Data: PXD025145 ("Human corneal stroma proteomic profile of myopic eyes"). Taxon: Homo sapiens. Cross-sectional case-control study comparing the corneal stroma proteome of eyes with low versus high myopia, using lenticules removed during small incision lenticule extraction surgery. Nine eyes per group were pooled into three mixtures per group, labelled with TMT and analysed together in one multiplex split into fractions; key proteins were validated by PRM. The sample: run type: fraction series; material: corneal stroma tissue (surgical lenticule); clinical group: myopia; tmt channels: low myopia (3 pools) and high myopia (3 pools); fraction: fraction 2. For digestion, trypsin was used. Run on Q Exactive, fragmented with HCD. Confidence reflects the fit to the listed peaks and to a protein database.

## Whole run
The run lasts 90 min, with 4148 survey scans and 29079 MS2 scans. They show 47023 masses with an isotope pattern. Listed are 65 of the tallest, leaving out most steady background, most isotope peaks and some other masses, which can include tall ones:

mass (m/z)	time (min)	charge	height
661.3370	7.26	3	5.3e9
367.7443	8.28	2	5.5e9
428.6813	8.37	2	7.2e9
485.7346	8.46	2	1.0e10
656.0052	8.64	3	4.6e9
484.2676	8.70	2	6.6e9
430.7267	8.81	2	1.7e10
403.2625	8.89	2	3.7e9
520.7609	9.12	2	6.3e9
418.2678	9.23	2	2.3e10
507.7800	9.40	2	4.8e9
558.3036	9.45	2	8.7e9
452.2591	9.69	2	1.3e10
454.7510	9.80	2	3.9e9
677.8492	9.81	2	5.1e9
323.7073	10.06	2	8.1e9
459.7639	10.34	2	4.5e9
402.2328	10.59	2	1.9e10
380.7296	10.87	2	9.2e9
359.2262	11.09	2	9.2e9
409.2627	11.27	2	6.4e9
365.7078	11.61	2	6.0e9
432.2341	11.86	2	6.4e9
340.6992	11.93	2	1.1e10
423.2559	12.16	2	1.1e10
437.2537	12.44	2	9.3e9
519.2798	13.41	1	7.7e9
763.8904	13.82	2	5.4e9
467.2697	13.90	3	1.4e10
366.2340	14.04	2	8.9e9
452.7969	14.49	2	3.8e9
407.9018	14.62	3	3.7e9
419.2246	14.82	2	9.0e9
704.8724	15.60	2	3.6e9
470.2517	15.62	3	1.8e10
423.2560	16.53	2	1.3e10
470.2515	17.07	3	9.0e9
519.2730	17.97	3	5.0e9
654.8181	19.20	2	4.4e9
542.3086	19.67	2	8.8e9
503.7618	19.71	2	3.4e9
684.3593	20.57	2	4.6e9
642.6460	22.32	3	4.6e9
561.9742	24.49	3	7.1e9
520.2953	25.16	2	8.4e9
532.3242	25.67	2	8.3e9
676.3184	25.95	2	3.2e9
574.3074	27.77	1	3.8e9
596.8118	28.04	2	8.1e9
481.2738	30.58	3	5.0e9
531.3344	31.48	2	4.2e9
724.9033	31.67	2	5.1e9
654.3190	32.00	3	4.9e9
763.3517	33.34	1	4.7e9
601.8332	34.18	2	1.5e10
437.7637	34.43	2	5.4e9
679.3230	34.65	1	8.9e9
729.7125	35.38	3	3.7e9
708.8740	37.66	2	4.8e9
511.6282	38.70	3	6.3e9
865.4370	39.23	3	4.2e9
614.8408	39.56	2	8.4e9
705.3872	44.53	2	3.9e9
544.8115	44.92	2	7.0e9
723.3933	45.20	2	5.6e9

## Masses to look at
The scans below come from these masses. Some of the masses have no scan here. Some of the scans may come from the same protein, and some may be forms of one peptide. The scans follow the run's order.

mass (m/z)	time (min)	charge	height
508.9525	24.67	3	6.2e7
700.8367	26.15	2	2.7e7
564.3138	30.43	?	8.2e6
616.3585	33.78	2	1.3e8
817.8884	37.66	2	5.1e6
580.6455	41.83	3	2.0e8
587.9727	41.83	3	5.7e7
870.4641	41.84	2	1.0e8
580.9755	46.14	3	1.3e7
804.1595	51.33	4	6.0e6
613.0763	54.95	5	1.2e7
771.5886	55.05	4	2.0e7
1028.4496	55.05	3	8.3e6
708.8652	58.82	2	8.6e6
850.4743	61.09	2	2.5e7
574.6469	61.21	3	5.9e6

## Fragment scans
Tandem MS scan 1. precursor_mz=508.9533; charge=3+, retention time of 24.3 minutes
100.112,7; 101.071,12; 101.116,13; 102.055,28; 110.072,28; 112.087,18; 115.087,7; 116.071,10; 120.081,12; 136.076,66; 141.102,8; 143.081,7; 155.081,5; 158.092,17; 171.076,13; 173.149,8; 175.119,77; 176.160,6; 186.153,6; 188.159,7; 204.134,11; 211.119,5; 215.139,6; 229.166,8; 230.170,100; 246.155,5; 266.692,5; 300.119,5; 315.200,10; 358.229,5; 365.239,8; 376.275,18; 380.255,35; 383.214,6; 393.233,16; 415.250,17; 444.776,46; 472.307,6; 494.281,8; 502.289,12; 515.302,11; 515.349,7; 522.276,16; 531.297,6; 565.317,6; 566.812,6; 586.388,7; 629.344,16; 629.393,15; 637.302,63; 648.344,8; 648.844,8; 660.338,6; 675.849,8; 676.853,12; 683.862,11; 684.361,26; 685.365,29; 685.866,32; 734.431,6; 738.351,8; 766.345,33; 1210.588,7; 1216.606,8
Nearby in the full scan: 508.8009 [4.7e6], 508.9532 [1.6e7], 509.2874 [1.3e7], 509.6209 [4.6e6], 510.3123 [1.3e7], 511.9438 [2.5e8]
Fragment matches: {"E immonium": 102.055, "R-NH3 immonium": 112.087, "Y immonium": 136.076, "y1-NH3": 158.092, "y1": 175.119, "intact tag": 230.170, "y2 2+": 266.692, "y3-NH3 2+": 315.200, "a1": 365.239, "y4 2+": 380.255, "b1": 393.233, "y5 2+": 444.776, "int NK[+229.1629]": 472.307, "a2": 494.281, "y6 2+": 502.289, "y2-NH3": 515.349, "b2": 522.276, "y7 2+": 566.812, "y3-NH3": 629.393, "b3": 637.302, "a4": 738.351, "b4": 766.345}
Possible identities:
* [+229.1629]-YEDEINK[+229.1629]R - 99%
Protein: Keratin, type II cytoskeletal 1 (KRT1, P04264) (or a close relative), a common contaminant

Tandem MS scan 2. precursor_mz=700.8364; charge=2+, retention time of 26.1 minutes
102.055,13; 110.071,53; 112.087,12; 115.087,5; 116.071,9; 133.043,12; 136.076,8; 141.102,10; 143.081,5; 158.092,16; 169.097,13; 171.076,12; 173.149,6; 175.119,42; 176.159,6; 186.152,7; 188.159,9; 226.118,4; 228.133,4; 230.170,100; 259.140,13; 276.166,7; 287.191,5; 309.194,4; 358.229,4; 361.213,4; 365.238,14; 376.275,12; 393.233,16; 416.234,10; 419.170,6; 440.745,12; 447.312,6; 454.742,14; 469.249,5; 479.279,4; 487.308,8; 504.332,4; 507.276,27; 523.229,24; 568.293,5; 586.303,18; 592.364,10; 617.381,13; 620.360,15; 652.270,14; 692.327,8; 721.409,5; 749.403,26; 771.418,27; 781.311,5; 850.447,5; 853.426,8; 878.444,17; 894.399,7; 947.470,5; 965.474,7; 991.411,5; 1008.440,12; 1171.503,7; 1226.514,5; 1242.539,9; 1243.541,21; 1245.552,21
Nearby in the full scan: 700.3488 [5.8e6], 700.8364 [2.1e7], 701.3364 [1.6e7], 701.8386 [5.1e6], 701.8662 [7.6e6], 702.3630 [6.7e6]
Fragment matches: {"E immonium": 102.055, "R-NH3 immonium": 112.087, "C(cam) immonium": 133.043, "Y immonium": 136.076, "y1-NH3": 158.092, "y1": 175.119, "intact tag": 230.170, "y2-NH3": 259.140, "y2": 276.166, "a1": 365.238, "b1": 393.233, "y3-NH3": 419.170, "a2": 479.279, "b2": 507.276, "y4": 523.229, "a3": 592.364, "b3": 620.360, "y5": 652.270, "parent-NH3 2+": 692.327, "a4": 721.409, "b4": 749.403, "y6": 781.311, "a5": 850.447, "b5": 878.444, "y7": 894.399, "b6-H2O": 947.470, "b6": 965.474, "y8-NH3": 991.411, "y8": 1008.440}
Possible identities:
* [+229.1629]-YNLEESC[+57.0215]TR - 99%
Protein: Complement C3 (C3, P01024)

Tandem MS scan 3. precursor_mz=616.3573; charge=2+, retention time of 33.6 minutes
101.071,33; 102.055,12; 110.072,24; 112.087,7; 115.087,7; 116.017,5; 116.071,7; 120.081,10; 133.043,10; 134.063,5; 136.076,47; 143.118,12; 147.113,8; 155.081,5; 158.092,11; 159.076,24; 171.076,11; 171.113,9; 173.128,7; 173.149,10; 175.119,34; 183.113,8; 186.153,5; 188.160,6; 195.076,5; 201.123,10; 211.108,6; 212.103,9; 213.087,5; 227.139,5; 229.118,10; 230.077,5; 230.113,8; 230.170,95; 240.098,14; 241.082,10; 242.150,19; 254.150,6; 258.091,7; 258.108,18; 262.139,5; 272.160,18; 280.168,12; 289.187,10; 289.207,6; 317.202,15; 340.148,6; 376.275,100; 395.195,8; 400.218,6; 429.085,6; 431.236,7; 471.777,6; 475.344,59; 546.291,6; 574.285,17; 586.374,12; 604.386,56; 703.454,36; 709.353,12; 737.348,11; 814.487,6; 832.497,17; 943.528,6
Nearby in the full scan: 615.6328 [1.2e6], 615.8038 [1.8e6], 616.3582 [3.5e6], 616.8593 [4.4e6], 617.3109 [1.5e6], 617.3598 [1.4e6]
Fragment matches: {"Q immonium": 101.071, "E immonium": 102.055, "b2": 159.076, "intact tag": 230.170, "b3-H2O": 254.150, "b3": 272.160, "y1": 376.275, "b4": 400.218, "y6-H2O 2+": 471.777, "y2": 475.344, "y3-H2O": 586.374, "y3": 604.386, "y4": 703.454, "y5-H2O": 814.487, "y5": 832.497, "y6-NH3": 943.528}
Possible identities:
* TGLQEVEVK[+229.1629] - 99%
Protein: Complement C3 (C3, P01024)

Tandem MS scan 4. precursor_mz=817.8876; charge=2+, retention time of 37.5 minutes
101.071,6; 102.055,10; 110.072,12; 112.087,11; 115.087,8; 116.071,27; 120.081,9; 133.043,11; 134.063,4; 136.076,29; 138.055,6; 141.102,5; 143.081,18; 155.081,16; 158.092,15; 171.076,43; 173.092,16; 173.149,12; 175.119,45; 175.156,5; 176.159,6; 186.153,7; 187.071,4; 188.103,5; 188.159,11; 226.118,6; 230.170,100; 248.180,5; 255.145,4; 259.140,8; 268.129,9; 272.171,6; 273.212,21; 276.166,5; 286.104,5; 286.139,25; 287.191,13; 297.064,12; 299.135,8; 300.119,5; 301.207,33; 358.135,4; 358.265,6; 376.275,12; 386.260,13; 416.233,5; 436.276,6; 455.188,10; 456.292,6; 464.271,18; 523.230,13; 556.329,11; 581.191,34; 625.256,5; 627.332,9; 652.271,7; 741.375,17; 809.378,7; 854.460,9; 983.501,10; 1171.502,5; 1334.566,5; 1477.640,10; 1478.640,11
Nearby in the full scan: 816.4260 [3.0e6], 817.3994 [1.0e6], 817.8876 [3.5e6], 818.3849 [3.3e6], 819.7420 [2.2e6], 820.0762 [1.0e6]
Compared with scan 2, this peptide measures about 234.10 Da heavier. Recurring here: that scan's y1, y2, y4 and y5. Shifted by that mass: scan 2's b1 to 627.332 (b3 here), b2 to 741.375 (b4 here), b3 to 854.460 (b5 here), b4 to 983.501 (b6 here).
Fragment matches: {"E immonium": 102.055, "R-NH3 immonium": 112.087, "C(cam) immonium": 133.043, "Y immonium": 136.076, "y1-NH3": 158.092, "y1": 175.119, "intact tag": 230.170, "y2-NH3": 259.140, "a1": 273.212, "y2": 276.166, "b1": 301.207, "a2": 436.276, "b2": 464.271, "y4": 523.230, "b3": 627.332, "y5": 652.271, "b4": 741.375, "parent-NH3 2+": 809.378, "b5": 854.460, "b6": 983.501, "y9": 1171.502, "y10": 1334.566}
Possible identities:
* [+229.1629]-AYYNLEESC[+57.0215]TR - 99%
Protein: Complement C3 (C3, P01024)

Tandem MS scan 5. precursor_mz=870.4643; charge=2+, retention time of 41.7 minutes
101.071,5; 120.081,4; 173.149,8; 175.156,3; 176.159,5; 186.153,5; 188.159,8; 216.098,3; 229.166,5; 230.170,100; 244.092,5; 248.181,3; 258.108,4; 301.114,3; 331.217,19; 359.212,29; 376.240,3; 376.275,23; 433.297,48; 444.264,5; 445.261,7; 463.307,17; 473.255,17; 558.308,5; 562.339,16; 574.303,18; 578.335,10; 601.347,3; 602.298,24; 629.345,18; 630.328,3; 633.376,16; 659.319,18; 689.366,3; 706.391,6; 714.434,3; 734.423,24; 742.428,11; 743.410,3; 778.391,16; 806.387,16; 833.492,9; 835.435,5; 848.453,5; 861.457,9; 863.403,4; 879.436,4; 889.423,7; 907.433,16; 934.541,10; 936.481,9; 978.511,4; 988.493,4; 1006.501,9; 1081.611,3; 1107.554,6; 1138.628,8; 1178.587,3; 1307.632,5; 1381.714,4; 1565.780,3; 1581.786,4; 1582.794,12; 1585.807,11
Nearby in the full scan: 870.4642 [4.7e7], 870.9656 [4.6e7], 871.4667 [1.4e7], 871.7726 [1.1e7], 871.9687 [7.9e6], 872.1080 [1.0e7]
Fragment matches: {"F immonium": 120.081, "int NE-CO": 216.098, "intact tag": 230.170, "int NE": 244.092, "int AEG": 258.108, "int NEG": 301.114, "a1": 331.217, "b1": 359.212, "y1": 376.275, "y2": 433.297, "a2": 445.261, "b2": 473.255, "y3": 562.339, "a3": 574.303, "b3": 602.298, "y4": 633.376, "b4": 659.319, "y5": 734.423, "a5": 778.391, "b5": 806.387, "y6": 833.492, "parent-H2O 2+": 861.457, "a6": 879.436, "b6-H2O": 889.423, "b6": 907.433, "y7": 934.541, "a7": 978.511, "b7-H2O": 988.493, "b7": 1006.501, "y8": 1081.611, "b8": 1107.554, "y9": 1138.628, "b9": 1178.587, "b10": 1307.632, "y11": 1381.714}
Possible identities:
* [+229.1629]-ENEGFTVTAEGK[+229.1629] - 99%
Protein: Complement C3 (C3, P01024)

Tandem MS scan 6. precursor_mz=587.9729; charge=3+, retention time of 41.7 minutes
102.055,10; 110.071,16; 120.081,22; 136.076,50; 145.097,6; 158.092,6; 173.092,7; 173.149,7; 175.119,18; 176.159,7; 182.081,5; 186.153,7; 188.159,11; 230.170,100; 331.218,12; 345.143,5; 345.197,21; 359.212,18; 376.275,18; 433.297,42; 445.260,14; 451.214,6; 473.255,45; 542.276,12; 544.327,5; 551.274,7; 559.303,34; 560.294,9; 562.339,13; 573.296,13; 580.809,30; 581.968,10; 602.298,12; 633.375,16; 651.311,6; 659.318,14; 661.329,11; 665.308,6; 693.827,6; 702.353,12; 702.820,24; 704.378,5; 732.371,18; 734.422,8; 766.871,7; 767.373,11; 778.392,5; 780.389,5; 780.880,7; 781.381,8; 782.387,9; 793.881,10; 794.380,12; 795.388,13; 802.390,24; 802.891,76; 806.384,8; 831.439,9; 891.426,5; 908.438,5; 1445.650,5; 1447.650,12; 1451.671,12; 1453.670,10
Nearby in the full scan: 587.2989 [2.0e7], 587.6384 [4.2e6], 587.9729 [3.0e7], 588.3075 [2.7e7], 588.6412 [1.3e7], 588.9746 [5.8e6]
Fragment matches: -
Possible identities: no peptide assigned

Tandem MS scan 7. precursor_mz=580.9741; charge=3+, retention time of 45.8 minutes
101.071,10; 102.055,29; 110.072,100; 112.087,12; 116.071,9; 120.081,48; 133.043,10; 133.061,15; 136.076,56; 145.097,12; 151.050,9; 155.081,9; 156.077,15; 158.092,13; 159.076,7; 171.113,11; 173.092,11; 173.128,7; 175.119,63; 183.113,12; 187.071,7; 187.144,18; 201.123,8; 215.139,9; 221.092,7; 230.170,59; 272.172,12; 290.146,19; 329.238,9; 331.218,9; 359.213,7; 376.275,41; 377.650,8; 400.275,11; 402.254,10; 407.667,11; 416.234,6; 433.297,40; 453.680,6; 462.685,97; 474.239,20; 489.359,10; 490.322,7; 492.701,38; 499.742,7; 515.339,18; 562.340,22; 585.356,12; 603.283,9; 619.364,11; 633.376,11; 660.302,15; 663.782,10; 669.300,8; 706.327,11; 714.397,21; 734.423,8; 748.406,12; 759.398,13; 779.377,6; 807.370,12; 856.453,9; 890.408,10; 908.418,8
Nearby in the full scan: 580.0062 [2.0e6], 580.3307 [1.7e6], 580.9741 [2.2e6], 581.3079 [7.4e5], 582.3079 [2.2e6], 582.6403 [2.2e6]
Against scan 5, this peptide measures about 0.99 Da heavier. The peaks in common include scan 5's b1, y1, y2, y3, y4 and y5. Moved by the same mass: scan 5's b2 to 474.239, b3 to 603.283, b4 to 660.302, b5 to 807.370, b6 to 908.418.
Fragment matches: {"E immonium": 102.055, "F immonium": 120.081, "intact tag": 230.170, "a1": 331.218, "b1": 359.213, "y1": 376.275, "y2": 433.297, "b2": 474.239, "y3": 562.340, "b3": 603.283, "y4": 633.376, "b4": 660.302, "y5": 734.423, "a5": 779.377, "b5": 807.370, "b6-H2O": 890.408, "b6": 908.418}
Possible identities:
* [+229.1629]-EN[+0.9840]EGFTVTAEGK[+229.1629] - 99%
Protein: Complement C3 (C3, P01024)

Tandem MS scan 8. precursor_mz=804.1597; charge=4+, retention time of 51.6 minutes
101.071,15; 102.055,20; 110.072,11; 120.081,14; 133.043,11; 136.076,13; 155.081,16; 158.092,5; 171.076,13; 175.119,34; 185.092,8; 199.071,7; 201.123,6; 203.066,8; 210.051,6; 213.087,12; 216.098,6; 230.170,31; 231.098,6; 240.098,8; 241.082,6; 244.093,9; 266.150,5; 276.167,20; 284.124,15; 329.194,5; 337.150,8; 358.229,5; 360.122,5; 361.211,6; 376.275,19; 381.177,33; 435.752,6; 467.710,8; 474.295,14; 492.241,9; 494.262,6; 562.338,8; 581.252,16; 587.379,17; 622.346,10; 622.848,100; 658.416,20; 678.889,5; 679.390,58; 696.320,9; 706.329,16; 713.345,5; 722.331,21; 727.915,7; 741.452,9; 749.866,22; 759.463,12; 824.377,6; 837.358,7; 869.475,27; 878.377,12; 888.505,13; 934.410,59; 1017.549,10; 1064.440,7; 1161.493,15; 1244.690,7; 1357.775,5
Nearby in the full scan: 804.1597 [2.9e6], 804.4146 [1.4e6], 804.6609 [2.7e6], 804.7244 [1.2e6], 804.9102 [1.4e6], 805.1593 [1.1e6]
Fragment matches: {"Q immonium": 101.071, "E immonium": 102.055, "y1-NH3": 158.092, "y1": 175.119, "intact tag": 230.170, "int PPA": 266.150, "y2": 276.167, "int PAD": 284.124, "int PPAD": 381.177, "y8 2+": 467.710, "y4": 492.241, "int PPADL": 494.262, "b7 2+": 622.848, "b8 2+": 679.390, "y6": 722.331, "b9 2+": 727.915, "y7": 837.358, "b12 2+": 869.475, "y8": 934.410, "b7": 1244.690, "b8": 1357.775}
Possible identities:
* [+229.1629]-EGVQK[+229.1629]EDIPPADLSDQVPDTESETR - 90%
Protein: Complement C3 (C3, P01024)

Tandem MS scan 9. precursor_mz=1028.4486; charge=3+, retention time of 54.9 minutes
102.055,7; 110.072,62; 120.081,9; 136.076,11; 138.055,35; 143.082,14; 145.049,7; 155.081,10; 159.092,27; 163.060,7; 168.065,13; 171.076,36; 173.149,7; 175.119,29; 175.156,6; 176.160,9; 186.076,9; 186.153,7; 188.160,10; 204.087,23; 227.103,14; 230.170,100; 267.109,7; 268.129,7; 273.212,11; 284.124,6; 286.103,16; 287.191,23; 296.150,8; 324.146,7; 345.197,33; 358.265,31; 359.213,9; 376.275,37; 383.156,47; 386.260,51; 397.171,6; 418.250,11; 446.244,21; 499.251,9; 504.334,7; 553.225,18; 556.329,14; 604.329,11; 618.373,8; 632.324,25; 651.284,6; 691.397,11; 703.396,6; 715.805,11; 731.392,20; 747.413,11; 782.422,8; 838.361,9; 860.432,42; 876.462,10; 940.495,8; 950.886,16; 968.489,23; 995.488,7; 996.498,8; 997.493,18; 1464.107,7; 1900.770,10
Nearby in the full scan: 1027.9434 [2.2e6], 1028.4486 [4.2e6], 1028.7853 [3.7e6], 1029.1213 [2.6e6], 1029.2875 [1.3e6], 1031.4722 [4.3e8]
Fragment matches: {"E immonium": 102.055, "H immonium": 110.072, "W immonium": 159.092, "intact tag": 230.170, "b1": 345.197, "y1-H2O": 358.265, "y1": 376.275, "a2": 418.250, "b2": 446.244, "b6 2+": 499.251, "y2": 504.334, "a3": 604.329, "y3": 618.373, "b3": 632.324, "y8 2+": 651.284, "a4": 703.396, "y9 2+": 715.805, "b4": 731.392, "y4": 747.413, "b5": 860.432, "y5": 876.462, "y13 2+": 950.886, "b6": 997.493, "y13": 1900.770}
Possible identities:
* [+229.1629]-DTWVEHWPEEDEC[+57.0215]QDEENQK[+229.1629] with a sodium ion in place of a proton (+21.982 Da); the site is not settled - 90%
Protein: Complement C3 (C3, P01024)

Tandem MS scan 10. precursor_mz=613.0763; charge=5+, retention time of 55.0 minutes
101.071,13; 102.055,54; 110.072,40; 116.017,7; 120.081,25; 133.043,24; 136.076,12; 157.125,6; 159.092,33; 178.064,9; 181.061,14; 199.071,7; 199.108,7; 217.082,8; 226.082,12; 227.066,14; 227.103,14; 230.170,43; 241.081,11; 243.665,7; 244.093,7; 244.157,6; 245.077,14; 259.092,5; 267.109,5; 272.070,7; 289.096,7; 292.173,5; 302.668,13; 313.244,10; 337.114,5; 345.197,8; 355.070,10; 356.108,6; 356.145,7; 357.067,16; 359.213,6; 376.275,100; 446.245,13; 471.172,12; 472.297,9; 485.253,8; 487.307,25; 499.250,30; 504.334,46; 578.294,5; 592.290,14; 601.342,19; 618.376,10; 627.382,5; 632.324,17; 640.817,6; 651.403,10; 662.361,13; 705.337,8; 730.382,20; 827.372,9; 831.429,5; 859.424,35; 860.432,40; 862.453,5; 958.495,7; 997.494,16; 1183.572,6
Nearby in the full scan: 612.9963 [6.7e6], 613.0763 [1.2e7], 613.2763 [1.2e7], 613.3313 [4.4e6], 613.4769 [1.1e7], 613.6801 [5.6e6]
Against scan 9, this peptide measures about 21.98 Da lighter. Recurring here: that scan's b2, b3, b5, b6, b6 2+, y1, y2 and y3.
Fragment matches: {"Q immonium": 101.071, "E immonium": 102.055, "H immonium": 110.072, "C(cam) immonium": 133.043, "W immonium": 159.092, "int PE-CO": 199.108, "int ED-CO": 217.082, "int ED-H2O": 227.066, "int PE": 227.103, "intact tag": 230.170, "int EE-H2O": 241.081, "int QD": 244.093, "y2-NH3 2+": 244.157, "int ED": 245.077, "int EE": 259.092, "int EH": 267.109, "int C[+57.0215]Q": 289.096, "b1": 345.197, "int PEE": 356.145, "y1": 376.275, "b2": 446.245, "int PEED": 471.172, "y2-NH3": 487.307, "b6 2+": 499.250, "y2": 504.334, "b7 2+": 592.290, "y3": 618.376, "b3": 632.324, "b8 2+": 640.817, "b9 2+": 705.337, "b11 2+": 827.372, "b5": 860.432, "b6": 997.494, "b7": 1183.572}
Possible identities:
* [+229.1629]-DTWVEHWPEEDEC[+57.0215]QDEENQK[+229.1629] - 99%
Protein: Complement C3 (C3, P01024)
Likely interfering peptide: [+229.1629]-ELEEEVNNFQK[+229.1629]/3 at m/z 613.00, with b2 472.297, b3 601.342, y3 651.403, b4 730.382, b5 859.424, b6 958.495

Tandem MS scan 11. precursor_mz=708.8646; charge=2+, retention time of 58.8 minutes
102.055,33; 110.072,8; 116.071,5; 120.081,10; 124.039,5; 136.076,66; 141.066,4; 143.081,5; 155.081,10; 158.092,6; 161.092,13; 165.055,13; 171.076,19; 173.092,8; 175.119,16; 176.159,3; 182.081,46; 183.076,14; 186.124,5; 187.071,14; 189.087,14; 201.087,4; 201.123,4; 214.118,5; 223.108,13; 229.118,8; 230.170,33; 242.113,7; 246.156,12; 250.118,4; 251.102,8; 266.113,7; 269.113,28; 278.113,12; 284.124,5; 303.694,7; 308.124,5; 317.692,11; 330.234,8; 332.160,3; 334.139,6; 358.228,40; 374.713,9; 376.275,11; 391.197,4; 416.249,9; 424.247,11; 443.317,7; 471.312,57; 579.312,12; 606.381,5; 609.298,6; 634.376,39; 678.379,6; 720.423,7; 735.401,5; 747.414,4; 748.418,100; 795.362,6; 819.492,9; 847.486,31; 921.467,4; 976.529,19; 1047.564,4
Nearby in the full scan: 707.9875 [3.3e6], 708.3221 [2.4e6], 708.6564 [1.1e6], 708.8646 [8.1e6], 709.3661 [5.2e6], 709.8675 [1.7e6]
Fragment matches: {"E immonium": 102.055, "Y immonium": 136.076, "int AT-H2O": 155.081, "int TS-CO": 161.092, "int TS-H2O": 171.076, "int AT": 173.092, "y1": 182.081, "int EA-H2O": 183.076, "int NV-CO": 186.124, "int TS": 189.087, "int EA": 201.087, "int VE-CO": 201.123, "int NV": 214.118, "int VE": 229.118, "intact tag": 230.170, "int YN-CO": 250.118, "y2-H2O": 251.102, "y2": 269.113, "int YN": 278.113, "a1": 330.234, "b1": 358.228, "int LYN": 391.197, "a2": 443.317, "b2": 471.312, "a3": 606.381, "b3": 634.376, "a4": 720.423, "b4": 748.418, "a5": 819.492, "b5": 847.486, "b6": 976.529, "b7": 1047.564}
Possible identities:
* [+229.1629]-QLYNVEATSY - 99%
Protein: Complement C3 (C3, P01024)

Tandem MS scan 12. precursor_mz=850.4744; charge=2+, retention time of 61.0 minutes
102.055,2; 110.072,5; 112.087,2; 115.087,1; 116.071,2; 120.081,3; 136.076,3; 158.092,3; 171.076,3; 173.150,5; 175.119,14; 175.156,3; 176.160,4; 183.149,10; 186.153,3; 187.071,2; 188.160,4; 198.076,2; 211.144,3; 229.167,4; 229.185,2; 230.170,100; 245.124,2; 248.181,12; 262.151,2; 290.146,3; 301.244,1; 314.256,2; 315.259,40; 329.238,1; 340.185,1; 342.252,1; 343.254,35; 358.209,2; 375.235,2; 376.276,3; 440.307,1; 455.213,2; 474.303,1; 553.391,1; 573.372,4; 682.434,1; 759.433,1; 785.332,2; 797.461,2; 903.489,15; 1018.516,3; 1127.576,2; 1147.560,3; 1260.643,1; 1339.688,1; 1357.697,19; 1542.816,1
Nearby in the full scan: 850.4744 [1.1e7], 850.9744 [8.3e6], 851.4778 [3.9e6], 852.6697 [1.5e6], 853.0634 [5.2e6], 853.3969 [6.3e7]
Fragment matches: {"E immonium": 102.055, "R-NH3 immonium": 112.087, "y1-NH3": 158.092, "y1": 175.119, "int PI-CO": 183.149, "int GE": 187.071, "int PI": 211.144, "intact tag": 230.170, "y2-NH3": 245.124, "y2": 262.151, "a1": 315.259, "int PIE": 340.185, "b1": 343.254, "y3-NH3": 358.209, "y3": 375.235, "b2": 440.307, "int PIED": 455.213, "y4": 474.303, "b3": 553.391, "y5": 573.372, "b4": 682.434, "y7": 759.433, "b5": 797.461, "y9": 903.489, "y10": 1018.516, "b9": 1127.576, "y11": 1147.560, "y12": 1260.643, "y13-H2O": 1339.688, "y13": 1357.697}
Possible identities:
* [+229.1629]-IPIEDGSGEVVLSR - 99%
Protein: Complement C3 (C3, P01024)

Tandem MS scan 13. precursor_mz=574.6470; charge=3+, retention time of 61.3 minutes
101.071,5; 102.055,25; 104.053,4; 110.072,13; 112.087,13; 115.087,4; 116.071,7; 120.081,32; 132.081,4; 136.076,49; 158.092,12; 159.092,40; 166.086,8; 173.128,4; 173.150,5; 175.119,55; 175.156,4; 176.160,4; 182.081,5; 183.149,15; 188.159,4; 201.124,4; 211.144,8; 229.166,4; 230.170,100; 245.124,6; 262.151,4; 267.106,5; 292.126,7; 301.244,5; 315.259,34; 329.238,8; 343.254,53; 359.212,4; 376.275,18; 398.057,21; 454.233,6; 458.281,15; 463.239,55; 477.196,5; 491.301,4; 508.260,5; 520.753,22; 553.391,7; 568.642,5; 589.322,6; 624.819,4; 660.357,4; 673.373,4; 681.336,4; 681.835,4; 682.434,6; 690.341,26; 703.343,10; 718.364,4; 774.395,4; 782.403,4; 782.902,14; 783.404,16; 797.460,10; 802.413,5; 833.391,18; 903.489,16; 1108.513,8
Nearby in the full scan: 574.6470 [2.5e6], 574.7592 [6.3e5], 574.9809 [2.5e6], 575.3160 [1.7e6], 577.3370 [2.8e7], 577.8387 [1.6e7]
Fragment matches: {"E immonium": 102.055, "R-NH3 immonium": 112.087, "y1-NH3": 158.092, "y1": 175.119, "intact tag": 230.170, "y2-NH3": 245.124, "y2": 262.151, "a1": 315.259, "b1": 343.254, "y9-H2O 2+": 454.233, "y9 2+": 463.239, "y10 2+": 520.753, "b3": 553.391, "parent-H2O 3+": 568.642, "y13-H2O 2+": 681.336, "y13-NH3 2+": 681.835, "b4": 682.434, "y13 2+": 690.341, "b5": 797.460}
Possible identities:
* [+229.1629]-IPIEDGSGEVVLSR with a sodium ion in place of a proton (+21.982 Da); the site is not settled - 40%
* none of these - 60%
Protein: Complement C3 (C3, P01024), if the peptide is right

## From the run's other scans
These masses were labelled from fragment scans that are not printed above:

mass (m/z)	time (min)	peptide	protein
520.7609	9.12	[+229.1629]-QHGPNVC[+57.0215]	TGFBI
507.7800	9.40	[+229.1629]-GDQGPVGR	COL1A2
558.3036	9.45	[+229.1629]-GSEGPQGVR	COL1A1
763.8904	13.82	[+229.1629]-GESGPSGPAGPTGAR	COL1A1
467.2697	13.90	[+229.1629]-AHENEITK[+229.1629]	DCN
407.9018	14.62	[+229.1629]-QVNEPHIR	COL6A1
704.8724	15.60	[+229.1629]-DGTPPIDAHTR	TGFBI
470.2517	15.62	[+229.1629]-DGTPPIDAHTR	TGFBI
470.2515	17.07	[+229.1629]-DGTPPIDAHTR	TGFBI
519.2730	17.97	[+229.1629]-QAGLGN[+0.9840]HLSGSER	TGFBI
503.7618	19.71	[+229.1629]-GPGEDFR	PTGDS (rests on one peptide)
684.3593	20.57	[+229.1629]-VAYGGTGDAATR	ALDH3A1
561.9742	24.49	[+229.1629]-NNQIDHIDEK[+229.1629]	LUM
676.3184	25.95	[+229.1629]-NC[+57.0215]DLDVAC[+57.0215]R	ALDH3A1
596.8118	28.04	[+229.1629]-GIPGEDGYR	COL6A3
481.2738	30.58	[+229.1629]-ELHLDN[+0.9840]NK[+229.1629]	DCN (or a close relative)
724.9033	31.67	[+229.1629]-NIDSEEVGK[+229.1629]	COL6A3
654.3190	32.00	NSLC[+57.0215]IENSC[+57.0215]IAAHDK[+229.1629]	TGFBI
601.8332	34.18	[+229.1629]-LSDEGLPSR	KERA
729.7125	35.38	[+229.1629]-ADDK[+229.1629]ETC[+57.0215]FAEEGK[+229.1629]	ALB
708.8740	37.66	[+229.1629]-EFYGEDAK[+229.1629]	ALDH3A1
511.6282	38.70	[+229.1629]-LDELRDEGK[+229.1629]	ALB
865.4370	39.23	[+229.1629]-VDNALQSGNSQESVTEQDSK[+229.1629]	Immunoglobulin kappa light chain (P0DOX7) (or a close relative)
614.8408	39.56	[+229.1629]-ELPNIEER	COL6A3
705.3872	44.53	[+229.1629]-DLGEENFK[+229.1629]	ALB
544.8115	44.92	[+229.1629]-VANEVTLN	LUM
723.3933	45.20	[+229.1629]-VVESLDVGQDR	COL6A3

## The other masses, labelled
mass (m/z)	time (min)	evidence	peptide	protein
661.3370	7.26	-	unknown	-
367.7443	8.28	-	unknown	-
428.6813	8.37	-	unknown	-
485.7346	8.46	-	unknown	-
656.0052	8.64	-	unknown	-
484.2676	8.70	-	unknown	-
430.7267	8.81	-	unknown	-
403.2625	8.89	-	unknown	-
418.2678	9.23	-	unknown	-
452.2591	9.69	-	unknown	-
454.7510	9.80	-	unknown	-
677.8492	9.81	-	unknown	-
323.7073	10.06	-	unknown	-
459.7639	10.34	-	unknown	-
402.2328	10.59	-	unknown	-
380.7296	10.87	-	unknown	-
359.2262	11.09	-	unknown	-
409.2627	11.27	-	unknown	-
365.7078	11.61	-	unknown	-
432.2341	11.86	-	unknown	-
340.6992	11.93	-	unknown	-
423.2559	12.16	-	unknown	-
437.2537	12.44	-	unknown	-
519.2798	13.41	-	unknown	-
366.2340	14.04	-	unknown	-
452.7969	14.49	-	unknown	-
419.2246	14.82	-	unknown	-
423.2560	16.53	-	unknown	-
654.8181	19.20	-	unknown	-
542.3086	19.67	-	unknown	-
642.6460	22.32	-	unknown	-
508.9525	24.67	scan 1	[+229.1629]-YEDEINK[+229.1629]R	KRT1 (or a close relative), a contaminant
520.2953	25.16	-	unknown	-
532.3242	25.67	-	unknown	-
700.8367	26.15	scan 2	[+229.1629]-YNLEESC[+57.0215]TR	C3
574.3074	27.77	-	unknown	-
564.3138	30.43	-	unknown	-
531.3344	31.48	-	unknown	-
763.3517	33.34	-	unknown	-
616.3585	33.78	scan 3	TGLQEVEVK[+229.1629]	C3
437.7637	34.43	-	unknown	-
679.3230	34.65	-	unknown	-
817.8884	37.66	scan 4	[+229.1629]-AYYNLEESC[+57.0215]TR	C3
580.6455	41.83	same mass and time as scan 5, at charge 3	[+229.1629]-ENEGFTVTAEGK[+229.1629]	C3
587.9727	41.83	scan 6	unknown	-
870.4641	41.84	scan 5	[+229.1629]-ENEGFTVTAEGK[+229.1629]	C3
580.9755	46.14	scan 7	[+229.1629]-EN[+0.9840]EGFTVTAEGK[+229.1629]	C3
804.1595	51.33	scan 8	[+229.1629]-EGVQK[+229.1629]EDIPPADLSDQVPDTESETR	C3
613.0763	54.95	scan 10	[+229.1629]-DTWVEHWPEEDEC[+57.0215]QDEENQK[+229.1629]	C3
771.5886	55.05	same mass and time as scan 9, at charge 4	[+229.1629]-DTWVEHWPEEDEC[+57.0215]QDEENQK[+229.1629] + a sodium ion in place of a proton (+21.982 Da) (site open)	C3
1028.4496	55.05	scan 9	[+229.1629]-DTWVEHWPEEDEC[+57.0215]QDEENQK[+229.1629] + a sodium ion in place of a proton (+21.982 Da) (site open)	C3
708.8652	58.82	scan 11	[+229.1629]-QLYNVEATSY	C3
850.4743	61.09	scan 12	[+229.1629]-IPIEDGSGEVVLSR	C3
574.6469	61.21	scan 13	[+229.1629]-IPIEDGSGEVVLSR with a sodium ion in place of a proton (+21.982 Da); the site is not settled (only a guess)	C3, if the peptide is right

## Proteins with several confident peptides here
- Scans 2, 3, 4, 5, 7, 8, 9, 10, 11 and 12: 8 peptides of Complement C3 (C3, P01024). These scans cover residues 291-304, 905-913, 955-979, 1226-1235, 1326-1337, 1481-1491 and 1625-1644 of its 1663 residues. Scan 13 may belong here too.